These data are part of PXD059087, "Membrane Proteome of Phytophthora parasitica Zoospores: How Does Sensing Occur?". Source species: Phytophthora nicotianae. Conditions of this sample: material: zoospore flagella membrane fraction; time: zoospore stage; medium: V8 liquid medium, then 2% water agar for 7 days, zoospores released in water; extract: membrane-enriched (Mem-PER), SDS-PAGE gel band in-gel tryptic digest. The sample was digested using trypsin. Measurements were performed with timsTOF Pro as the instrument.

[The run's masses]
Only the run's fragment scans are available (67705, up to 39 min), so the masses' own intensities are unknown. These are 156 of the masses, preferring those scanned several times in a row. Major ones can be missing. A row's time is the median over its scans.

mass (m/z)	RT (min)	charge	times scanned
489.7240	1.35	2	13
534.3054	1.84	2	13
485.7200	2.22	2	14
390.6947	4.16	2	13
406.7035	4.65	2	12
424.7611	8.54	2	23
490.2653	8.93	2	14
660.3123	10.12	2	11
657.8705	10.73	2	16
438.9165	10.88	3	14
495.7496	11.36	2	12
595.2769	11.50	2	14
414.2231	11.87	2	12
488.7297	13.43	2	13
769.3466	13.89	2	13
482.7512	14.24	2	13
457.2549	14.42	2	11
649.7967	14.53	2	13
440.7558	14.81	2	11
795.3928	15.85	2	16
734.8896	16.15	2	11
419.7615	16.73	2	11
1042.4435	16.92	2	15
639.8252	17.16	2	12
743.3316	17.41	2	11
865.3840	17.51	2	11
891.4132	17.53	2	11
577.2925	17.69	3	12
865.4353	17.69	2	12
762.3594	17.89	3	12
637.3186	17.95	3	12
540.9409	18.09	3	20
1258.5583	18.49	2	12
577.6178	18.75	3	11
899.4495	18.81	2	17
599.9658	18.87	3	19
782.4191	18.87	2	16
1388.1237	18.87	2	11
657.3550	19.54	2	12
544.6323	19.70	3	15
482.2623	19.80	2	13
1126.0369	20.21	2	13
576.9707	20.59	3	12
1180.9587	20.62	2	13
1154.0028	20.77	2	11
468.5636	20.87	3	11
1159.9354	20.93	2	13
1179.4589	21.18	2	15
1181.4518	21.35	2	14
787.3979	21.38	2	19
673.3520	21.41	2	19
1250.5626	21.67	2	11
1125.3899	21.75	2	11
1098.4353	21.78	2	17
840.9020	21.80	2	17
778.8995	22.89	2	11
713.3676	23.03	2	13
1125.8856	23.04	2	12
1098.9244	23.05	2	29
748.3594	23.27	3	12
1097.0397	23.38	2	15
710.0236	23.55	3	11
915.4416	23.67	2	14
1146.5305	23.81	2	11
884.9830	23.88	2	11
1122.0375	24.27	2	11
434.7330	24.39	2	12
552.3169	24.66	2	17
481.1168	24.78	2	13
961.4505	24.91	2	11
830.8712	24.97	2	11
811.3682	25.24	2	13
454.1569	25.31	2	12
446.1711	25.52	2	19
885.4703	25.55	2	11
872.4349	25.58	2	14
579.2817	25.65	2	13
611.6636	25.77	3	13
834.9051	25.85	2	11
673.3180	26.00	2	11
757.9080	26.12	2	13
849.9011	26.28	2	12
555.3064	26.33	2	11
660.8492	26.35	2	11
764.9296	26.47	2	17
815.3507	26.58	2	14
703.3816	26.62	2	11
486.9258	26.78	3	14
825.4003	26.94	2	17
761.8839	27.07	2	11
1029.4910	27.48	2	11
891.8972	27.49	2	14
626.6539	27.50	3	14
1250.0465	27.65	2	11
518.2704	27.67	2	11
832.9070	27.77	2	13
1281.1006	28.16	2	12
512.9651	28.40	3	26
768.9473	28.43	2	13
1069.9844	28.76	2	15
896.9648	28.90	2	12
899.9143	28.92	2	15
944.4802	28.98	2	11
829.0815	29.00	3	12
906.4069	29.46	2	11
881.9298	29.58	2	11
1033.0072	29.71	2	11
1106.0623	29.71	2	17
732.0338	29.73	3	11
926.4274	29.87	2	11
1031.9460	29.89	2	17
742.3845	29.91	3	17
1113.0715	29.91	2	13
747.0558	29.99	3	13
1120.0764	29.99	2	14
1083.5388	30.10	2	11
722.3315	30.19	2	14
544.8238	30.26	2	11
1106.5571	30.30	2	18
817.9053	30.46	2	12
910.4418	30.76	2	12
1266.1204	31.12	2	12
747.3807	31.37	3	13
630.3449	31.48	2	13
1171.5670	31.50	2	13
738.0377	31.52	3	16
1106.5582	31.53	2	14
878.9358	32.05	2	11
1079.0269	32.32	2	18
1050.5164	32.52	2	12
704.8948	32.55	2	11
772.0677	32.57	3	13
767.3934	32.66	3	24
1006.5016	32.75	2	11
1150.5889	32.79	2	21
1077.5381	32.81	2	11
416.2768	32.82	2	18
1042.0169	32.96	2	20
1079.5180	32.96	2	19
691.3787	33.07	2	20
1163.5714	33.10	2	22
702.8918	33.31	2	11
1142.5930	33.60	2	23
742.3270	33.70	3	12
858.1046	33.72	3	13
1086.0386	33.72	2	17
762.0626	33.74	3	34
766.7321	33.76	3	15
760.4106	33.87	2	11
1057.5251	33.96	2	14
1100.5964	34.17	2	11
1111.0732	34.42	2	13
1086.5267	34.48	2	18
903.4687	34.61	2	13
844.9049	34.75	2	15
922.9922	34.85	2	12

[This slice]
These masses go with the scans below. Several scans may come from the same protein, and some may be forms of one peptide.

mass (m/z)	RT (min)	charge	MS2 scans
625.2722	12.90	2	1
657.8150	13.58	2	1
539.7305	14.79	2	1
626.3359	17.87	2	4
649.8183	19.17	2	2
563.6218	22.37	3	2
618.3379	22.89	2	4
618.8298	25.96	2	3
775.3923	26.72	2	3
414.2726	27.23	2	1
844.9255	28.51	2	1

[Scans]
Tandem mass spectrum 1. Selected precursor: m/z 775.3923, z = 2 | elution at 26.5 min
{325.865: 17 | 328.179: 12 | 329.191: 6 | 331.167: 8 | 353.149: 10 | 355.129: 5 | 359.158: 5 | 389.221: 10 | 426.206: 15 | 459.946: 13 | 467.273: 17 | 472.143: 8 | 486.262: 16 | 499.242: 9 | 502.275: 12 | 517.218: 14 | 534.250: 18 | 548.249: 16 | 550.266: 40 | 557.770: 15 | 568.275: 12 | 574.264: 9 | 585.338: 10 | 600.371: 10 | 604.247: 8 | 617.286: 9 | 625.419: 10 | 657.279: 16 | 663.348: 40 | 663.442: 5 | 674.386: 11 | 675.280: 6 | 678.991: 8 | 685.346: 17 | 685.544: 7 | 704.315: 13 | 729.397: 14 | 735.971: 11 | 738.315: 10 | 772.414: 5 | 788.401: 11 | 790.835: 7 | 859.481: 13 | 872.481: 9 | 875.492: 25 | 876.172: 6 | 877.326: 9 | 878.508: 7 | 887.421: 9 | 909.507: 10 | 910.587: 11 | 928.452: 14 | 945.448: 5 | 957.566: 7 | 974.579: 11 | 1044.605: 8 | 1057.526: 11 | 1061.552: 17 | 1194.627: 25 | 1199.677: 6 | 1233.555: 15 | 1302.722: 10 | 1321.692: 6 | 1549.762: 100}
Call: ASAEGC(+57.02)VVLLGAAM(+15.99)GK - probable
Source protein: Uncharacterized protein (L916_08807, W2J0L4)
Marked peaks: {"b4": 359.158, "y6": 550.266, "b7-H2O": 657.279, "y7": 663.348, "b7": 675.280, "y9": 875.492, "b9": 887.421, "y10": 974.579, "b11": 1057.526, "precursor": 1549.762}

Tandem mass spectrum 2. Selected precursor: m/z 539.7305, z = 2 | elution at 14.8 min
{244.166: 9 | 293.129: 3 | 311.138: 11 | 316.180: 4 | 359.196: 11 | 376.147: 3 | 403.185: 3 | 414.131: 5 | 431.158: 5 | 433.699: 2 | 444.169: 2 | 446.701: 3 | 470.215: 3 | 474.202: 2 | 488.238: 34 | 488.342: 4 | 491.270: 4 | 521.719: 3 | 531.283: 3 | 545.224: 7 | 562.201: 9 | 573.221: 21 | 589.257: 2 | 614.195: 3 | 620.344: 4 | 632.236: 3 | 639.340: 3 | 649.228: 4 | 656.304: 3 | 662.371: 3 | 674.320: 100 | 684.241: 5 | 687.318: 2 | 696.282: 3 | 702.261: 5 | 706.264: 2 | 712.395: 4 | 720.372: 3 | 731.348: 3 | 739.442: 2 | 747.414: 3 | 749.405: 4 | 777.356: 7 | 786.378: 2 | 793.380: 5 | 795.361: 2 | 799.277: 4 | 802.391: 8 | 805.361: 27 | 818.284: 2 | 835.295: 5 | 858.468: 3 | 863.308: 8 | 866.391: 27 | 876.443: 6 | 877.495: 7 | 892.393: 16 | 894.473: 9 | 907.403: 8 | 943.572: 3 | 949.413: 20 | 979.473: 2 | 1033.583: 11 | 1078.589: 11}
Call: EGSMWEDPK - confident
Source protein: Uncharacterized protein (L916_08807, W2J0L4)
Marked peaks: {"y2": 244.166, "y3": 359.196, "y6²⁺": 403.185, "int(WED)": 431.158, "y7²⁺": 446.701, "y4": 488.238, "int(MWED)": 562.201, "b5-H2O": 573.221, "y5-H2O": 656.304, "y5": 674.320, "b6-H2O": 702.261, "y6": 805.361, "b7": 835.295, "y7": 892.393, "y8": 949.413}

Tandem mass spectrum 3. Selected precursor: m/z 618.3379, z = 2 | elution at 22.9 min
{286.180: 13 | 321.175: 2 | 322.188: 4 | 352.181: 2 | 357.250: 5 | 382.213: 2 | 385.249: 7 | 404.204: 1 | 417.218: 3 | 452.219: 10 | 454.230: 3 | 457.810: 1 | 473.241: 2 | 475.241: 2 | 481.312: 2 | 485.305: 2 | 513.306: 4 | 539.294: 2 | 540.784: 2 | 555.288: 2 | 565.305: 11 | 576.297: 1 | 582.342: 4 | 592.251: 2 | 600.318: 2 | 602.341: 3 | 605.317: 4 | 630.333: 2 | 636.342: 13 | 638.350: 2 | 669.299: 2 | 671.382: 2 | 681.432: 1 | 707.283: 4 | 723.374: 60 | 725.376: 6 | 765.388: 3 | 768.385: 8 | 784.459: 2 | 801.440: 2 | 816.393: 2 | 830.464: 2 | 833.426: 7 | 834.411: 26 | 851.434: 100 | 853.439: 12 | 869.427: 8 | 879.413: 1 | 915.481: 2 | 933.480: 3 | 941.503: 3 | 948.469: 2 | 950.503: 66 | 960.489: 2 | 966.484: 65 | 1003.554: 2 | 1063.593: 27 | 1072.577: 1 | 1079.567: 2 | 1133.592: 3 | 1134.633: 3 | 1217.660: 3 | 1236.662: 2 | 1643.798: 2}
Call: TALVQSALMSSK - confident
Source protein: Uncharacterized protein (L916_08807, W2J0L4)
Marked peaks: {"b3": 286.180, "y3": 321.175, "a4": 357.250, "b4": 385.249, "y8-H2O²⁺": 417.218, "y4": 452.219, "b5": 513.306, "y5": 565.305, "y6": 636.342, "b7": 671.382, "y7": 723.374, "b8": 784.459, "y8-H2O": 833.426, "y8-NH3": 834.411, "y8": 851.434, "y9-NH3": 933.480, "y9": 950.503, "y10": 1063.593, "y11": 1134.633}

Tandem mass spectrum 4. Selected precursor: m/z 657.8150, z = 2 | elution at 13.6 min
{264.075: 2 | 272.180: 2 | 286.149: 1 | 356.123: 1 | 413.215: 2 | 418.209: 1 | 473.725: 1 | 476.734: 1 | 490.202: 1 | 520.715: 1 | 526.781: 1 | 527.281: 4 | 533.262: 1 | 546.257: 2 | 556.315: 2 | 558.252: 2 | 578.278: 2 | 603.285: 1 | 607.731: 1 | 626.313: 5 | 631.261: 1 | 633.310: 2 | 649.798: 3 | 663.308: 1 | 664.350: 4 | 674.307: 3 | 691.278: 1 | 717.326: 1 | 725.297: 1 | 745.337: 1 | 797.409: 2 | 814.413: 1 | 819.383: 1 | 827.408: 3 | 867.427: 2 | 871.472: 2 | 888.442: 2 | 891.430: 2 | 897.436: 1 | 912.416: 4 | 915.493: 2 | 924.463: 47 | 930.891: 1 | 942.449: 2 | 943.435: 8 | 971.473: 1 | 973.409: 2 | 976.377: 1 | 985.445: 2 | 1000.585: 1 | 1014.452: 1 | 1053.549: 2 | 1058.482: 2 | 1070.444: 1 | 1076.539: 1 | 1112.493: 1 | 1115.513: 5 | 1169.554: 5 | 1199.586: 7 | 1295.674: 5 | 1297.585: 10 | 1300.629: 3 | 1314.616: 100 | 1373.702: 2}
Call: DM(+15.99)KPYFVDQR - confident
Source protein: Uncharacterized protein (L916_08807, W2J0L4)
Marked peaks: {"y2-NH3": 286.149, "y3": 418.209, "y8²⁺": 526.781, "y5": 664.350, "y6": 827.408, "b7": 897.436, "y7": 924.463, "y9": 1199.586, "precursor": 1314.616}

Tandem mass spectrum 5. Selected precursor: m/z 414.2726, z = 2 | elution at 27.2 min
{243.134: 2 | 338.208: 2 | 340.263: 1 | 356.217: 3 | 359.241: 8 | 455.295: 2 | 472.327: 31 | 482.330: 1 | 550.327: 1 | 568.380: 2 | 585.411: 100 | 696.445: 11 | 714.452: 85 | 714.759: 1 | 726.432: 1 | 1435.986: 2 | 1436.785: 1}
Call: IEILLAR - confident
Source protein: Uncharacterized protein (L916_08807, W2J0L4)
Marked peaks: {"b2": 243.134, "b3-H2O": 338.208, "int(ILL)": 340.263, "b3": 356.217, "y3": 359.241, "y4-NH3": 455.295, "y4": 472.327, "y5-NH3": 568.380, "y5": 585.411, "y6-H2O": 696.445, "y6": 714.452}

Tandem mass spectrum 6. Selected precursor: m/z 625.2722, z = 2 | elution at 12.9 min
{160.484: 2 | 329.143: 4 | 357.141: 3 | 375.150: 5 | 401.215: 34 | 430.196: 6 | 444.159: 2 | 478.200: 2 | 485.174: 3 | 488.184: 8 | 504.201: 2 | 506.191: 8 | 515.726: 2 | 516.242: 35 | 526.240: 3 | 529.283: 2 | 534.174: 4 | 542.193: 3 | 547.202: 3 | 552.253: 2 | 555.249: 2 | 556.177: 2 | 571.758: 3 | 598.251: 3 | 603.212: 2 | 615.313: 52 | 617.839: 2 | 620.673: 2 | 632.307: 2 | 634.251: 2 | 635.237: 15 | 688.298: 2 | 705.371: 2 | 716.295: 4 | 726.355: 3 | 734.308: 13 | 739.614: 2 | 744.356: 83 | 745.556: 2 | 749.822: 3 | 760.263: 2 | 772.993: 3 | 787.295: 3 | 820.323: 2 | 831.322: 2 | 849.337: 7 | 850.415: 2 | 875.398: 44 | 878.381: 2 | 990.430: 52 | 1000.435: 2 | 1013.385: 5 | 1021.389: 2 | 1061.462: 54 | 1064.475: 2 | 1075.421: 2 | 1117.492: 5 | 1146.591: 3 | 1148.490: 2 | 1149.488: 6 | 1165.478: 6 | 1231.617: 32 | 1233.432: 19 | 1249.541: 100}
Call: TSADMEVDPER - confident
Source protein: Uncharacterized protein (L916_08807, W2J0L4)
Marked peaks: {"b4-H2O": 357.141, "b4": 375.150, "y3": 401.215, "a5": 478.200, "b5-H2O": 488.184, "b5": 506.191, "y4": 516.242, "y5": 615.313, "b6": 635.237, "b7-H2O": 716.295, "y6-H2O": 726.355, "b7": 734.308, "y6": 744.356, "b8-H2O": 831.322, "b8": 849.337, "y7": 875.398, "y8": 990.430, "y9": 1061.462, "b10": 1075.421, "y10": 1148.490, "precursor": 1249.541}

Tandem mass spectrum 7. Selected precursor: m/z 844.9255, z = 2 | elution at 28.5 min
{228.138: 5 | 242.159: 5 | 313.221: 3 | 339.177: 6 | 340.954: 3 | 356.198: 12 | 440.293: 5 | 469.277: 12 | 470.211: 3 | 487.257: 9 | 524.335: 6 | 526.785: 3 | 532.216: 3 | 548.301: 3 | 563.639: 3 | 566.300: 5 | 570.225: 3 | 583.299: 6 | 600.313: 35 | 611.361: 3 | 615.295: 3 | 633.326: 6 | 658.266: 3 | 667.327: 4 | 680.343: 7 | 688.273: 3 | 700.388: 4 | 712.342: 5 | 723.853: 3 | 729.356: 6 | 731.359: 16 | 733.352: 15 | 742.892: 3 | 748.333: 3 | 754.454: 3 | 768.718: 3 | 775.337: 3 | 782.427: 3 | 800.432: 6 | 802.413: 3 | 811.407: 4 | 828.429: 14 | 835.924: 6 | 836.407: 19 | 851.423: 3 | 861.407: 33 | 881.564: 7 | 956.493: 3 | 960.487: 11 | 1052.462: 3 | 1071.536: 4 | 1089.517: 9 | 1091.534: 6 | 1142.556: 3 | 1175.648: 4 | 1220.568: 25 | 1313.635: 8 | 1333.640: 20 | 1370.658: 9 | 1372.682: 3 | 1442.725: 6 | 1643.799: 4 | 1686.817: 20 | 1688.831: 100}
Call: GGLQLMEVQTDENVR - confident
Source protein: Uncharacterized protein (L916_08807, W2J0L4)
Marked peaks: {"b3": 228.138, "b4": 356.198, "b5": 469.277, "b6-NH3": 583.299, "b6": 600.313, "y11²⁺": 667.327, "b7-NH3": 712.342, "b7": 729.356, "y12²⁺": 731.359, "y6": 733.352, "a8": 800.432, "b8-NH3": 811.407, "b8": 828.429, "precursor-H2O²⁺": 835.924, "precursor-NH3²⁺": 836.407, "y7": 861.407, "b9": 956.493, "y8": 960.487, "y9": 1089.517, "y10": 1220.568, "y11": 1333.640, "precursor": 1688.831}

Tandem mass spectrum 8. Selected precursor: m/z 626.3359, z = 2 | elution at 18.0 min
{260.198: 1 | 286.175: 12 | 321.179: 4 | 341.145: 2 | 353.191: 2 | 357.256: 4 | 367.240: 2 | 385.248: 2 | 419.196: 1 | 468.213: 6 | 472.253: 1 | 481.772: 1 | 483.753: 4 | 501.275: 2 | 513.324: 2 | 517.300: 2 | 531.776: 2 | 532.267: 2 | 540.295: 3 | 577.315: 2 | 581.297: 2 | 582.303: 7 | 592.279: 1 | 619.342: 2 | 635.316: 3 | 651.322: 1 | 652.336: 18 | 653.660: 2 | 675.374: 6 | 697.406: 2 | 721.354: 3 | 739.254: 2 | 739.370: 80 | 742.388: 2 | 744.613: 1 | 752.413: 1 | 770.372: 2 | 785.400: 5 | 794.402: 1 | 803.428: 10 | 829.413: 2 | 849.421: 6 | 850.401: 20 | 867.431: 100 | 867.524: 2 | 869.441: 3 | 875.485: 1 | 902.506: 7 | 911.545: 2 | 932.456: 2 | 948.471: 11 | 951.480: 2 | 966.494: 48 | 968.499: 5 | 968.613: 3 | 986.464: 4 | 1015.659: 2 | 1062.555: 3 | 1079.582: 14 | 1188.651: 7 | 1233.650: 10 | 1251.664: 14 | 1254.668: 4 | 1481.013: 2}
Against scan 3, the neutral mass is about 16.00 Da heavier. The peaks in common include scan 3's b3, b4 and y3. Shifted by that mass: scan 3's y4 to 468.213, y5 to 581.297, y6 to 652.336, y7 to 739.370, y8 to 867.431.
Call: TALVQSALM(+15.99)SSK - confident
Source protein: Uncharacterized protein (L916_08807, W2J0L4)
Marked peaks: {"b3": 286.175, "y3": 321.179, "b4-H2O": 367.240, "b4": 385.248, "int(SALM(+15.99))": 419.196, "y4": 468.213, "y9²⁺": 483.753, "y5-CH4SO": 517.300, "y10-NH3²⁺": 531.776, "y10²⁺": 540.295, "y5": 581.297, "y6-NH3": 635.316, "y6": 652.336, "y7-CH4SO": 675.374, "y7-H2O": 721.354, "y7": 739.370, "y8-CH4SO": 803.428, "y8-H2O": 849.421, "y8-NH3": 850.401, "y8": 867.431, "y9": 966.494, "y10-NH3": 1062.555, "y10": 1079.582, "precursor": 1251.664}

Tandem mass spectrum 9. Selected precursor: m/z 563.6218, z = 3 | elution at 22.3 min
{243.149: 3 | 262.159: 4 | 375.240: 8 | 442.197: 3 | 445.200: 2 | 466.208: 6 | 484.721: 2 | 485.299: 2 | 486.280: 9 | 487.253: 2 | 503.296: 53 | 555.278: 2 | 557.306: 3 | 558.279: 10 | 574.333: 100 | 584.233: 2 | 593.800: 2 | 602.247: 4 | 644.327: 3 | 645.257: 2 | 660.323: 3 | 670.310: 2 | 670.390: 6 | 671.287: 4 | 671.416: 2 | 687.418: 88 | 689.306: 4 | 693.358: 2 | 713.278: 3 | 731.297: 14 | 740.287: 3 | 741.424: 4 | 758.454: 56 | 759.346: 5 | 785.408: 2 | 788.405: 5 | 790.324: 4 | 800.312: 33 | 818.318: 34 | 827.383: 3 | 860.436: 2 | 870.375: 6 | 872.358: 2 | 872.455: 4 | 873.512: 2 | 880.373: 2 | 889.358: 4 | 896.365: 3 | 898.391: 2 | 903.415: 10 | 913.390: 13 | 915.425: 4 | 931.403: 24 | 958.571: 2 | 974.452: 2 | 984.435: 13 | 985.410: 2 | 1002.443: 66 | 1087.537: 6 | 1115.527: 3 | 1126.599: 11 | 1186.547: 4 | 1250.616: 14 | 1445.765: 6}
Call: NEDKDESLALAQLSR - confident
Source protein: Uncharacterized protein (L916_08807, W2J0L4)
Marked peaks: {"y4-H2O²⁺": 243.149, "y3": 375.240, "b8²⁺": 466.208, "y4": 503.296, "y5-NH3": 557.306, "y5": 574.333, "b5-H2O": 584.233, "b5": 602.247, "y6-NH3": 670.390, "y6": 687.418, "b6-H2O": 713.278, "b6": 731.297, "y7-NH3": 741.424, "y7": 758.454, "a7": 790.324, "b7-H2O": 800.312, "b7": 818.318, "a8": 903.415, "b8-H2O": 913.390, "b8": 931.403, "y9": 958.571, "a9": 974.452, "b9-H2O": 984.435, "b9-NH3": 985.410, "b9": 1002.443, "a10": 1087.537, "b10": 1115.527, "y13": 1445.765}

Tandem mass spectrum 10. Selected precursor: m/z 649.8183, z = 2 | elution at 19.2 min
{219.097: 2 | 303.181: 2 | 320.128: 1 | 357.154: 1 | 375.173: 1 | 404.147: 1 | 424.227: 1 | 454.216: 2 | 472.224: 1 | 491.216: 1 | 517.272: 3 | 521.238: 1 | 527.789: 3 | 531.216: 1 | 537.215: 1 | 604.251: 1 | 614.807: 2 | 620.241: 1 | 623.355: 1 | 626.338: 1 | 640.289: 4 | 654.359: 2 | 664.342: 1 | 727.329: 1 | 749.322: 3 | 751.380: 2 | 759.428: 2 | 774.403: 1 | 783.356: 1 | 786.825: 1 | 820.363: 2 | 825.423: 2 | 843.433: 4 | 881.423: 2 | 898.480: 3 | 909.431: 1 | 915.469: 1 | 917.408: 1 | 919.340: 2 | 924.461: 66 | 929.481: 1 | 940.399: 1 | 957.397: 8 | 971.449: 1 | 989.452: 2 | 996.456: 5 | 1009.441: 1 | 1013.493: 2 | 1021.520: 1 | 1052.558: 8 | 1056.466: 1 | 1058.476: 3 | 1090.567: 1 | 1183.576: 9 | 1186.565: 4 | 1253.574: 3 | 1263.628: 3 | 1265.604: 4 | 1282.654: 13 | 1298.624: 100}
Relative to scan 4, the neutral mass is about 15.99 Da lighter. The peaks in common include scan 4's y5 and y7. Moved by the same mass: that scan's b7 to 881.423, y9 to 1183.576.
Call: DMKPYFVDQR - confident
Source protein: Uncharacterized protein (L916_08807, W2J0L4)
Marked peaks: {"y2": 303.181, "b3-H2O": 357.154, "b3": 375.173, "b4-H2O": 454.216, "b4": 472.224, "y4": 517.272, "y5": 664.342, "b7": 881.423, "y7": 924.461, "b8": 996.456, "y8": 1052.558, "y9": 1183.576, "precursor": 1298.624}

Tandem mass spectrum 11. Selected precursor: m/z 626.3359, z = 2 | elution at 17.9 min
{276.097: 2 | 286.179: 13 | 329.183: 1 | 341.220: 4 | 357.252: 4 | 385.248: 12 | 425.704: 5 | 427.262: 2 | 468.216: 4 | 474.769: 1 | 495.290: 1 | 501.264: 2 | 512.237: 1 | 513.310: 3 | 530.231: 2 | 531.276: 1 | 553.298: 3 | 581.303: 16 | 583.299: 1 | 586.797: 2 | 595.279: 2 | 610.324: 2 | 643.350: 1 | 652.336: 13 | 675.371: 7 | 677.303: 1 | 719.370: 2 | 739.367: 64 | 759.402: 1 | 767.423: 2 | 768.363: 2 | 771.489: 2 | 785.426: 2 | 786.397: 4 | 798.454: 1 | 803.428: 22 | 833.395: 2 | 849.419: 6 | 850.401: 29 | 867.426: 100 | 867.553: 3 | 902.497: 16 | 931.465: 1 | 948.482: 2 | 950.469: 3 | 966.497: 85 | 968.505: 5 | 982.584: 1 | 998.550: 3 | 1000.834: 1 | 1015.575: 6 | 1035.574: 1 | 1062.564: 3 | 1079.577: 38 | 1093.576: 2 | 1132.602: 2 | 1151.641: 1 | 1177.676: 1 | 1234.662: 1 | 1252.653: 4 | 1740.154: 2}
The same precursor as scan 8 and at about the same time. Recurring here: scan 8's b4, y4, y5, y6, y7, y8, y9 and y10.
Call: TALVQSALM(+15.99)SSK - confident
Source protein: Uncharacterized protein (L916_08807, W2J0L4)
Marked peaks: {"b3": 286.179, "int(LVQ)": 341.220, "a4": 357.252, "b4": 385.248, "y8-NH3²⁺": 425.704, "y4": 468.216, "b5-H2O": 495.290, "b5": 513.310, "y5": 581.303, "b6-NH3": 583.299, "y6": 652.336, "y7-CH4SO": 675.371, "y7": 739.367, "b8-NH3": 767.423, "y8-CH4SO": 803.428, "y8-H2O": 849.419, "y8-NH3": 850.401, "y8": 867.426, "y9-CH4SO": 902.497, "y9-H2O": 948.482, "y9": 966.497, "y10-NH3": 1062.564, "y10": 1079.577, "y11-H2O": 1132.602}

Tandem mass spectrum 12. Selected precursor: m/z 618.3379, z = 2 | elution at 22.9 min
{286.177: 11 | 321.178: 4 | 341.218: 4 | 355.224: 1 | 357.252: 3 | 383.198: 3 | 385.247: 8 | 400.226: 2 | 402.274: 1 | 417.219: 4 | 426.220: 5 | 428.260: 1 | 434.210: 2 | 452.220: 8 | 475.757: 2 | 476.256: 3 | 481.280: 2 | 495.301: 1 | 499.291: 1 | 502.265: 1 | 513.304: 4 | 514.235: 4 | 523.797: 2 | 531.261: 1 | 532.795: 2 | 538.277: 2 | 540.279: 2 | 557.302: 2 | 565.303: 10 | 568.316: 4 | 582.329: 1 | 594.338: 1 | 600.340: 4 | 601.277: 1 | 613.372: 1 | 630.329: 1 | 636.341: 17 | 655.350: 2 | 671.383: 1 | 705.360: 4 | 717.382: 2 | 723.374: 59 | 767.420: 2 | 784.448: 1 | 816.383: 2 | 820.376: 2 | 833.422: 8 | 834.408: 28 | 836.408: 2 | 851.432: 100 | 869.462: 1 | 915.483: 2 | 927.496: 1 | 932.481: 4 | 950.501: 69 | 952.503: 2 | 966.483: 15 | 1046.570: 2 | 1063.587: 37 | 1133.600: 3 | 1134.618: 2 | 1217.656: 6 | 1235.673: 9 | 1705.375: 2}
The same precursor as scan 3 and at about the same time. The peaks in common include that scan's y4, y5, y6, y7, y8, y9, y10 and y11.
Call: TALVQSALMSSK - confident
Source protein: Uncharacterized protein (L916_08807, W2J0L4)
Marked peaks: {"b3": 286.177, "y3": 321.178, "int(LVQ)": 341.218, "a4": 357.252, "b4": 385.247, "y8-H2O²⁺": 417.219, "y8²⁺": 426.220, "y4-H2O": 434.210, "y4": 452.220, "y9²⁺": 475.757, "b5": 513.304, "y5": 565.303, "b6-H2O": 582.329, "b6": 600.340, "y6": 636.341, "b7": 671.383, "y7-H2O": 705.360, "y7": 723.374, "y8-H2O": 833.422, "y8-NH3": 834.408, "y8": 851.432, "y9-H2O": 932.481, "y9": 950.501, "y10-NH3": 1046.570, "y10": 1063.587, "y11": 1134.618, "precursor": 1235.673}

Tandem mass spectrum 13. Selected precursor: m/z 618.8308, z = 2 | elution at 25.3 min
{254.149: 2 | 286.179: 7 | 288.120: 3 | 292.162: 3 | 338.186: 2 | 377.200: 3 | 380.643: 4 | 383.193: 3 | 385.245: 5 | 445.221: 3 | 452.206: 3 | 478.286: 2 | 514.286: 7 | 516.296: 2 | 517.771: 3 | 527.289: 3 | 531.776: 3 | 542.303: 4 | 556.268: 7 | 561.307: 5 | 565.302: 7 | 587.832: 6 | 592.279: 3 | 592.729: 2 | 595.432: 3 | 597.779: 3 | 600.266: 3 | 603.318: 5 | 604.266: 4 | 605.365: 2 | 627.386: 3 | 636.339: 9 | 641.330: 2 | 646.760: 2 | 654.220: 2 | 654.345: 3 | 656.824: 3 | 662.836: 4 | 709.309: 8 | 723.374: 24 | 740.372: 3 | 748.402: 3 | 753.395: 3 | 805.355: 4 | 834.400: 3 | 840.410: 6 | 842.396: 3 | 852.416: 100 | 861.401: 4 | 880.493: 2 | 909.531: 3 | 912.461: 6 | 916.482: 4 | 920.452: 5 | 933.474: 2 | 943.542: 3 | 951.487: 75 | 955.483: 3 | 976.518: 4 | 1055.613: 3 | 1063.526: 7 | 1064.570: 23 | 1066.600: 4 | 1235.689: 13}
Relative to scan 3, this peptide measures about 0.99 Da heavier. Shared peaks include that scan's b3, b4, y5, y6 and y7. Shifted by that mass: scan 3's b5 to 514.286, y8 to 852.416, y9 to 951.487, y10 to 1064.570.
Call: TALVQ(+0.98)SALMSSK - confident
Source protein: Uncharacterized protein (L916_08807, W2J0L4)
Marked peaks: {"b3": 286.179, "int(Q(+0.98)SA)": 288.120, "b4": 385.245, "b5": 514.286, "y5": 565.302, "y6": 636.339, "b7-H2O": 654.345, "y7": 723.374, "y8-H2O": 834.400, "y8": 852.416, "b9": 916.482, "y9-H2O": 933.474, "y9": 951.487, "y10": 1064.570}

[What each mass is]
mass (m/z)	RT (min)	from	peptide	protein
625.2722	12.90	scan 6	TSADMEVDPER	Uncharacterized protein (W2J0L4)
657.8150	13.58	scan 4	DM(+15.99)KPYFVDQR	Uncharacterized protein (W2J0L4)
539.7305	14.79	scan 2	EGSMWEDPK	Uncharacterized protein (W2J0L4)
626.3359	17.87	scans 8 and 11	TALVQSALM(+15.99)SSK	Uncharacterized protein (W2J0L4)
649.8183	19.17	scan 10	DMKPYFVDQR	Uncharacterized protein (W2J0L4)
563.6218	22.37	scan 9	NEDKDESLALAQLSR	Uncharacterized protein (W2J0L4)
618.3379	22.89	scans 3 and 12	TALVQSALMSSK	Uncharacterized protein (W2J0L4)
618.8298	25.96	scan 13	TALVQ(+0.98)SALMSSK	Uncharacterized protein (W2J0L4)
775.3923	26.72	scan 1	ASAEGC(+57.02)VVLLGAAM(+15.99)GK	Uncharacterized protein (W2J0L4)
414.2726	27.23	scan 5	IEILLAR	Uncharacterized protein (W2J0L4)
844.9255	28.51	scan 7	GGLQLMEVQTDENVR	Uncharacterized protein (W2J0L4)

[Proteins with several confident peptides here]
- Scans 1, 2, 3, 4, 5, 6, 7, 8, 9, 10, 11, 12 and 13: 8 peptides of Uncharacterized protein (L916_08807, W2J0L4). These scans cover residues 183-208, 278-292, 394-408, 423-443 and 466-483 of its 555 residues.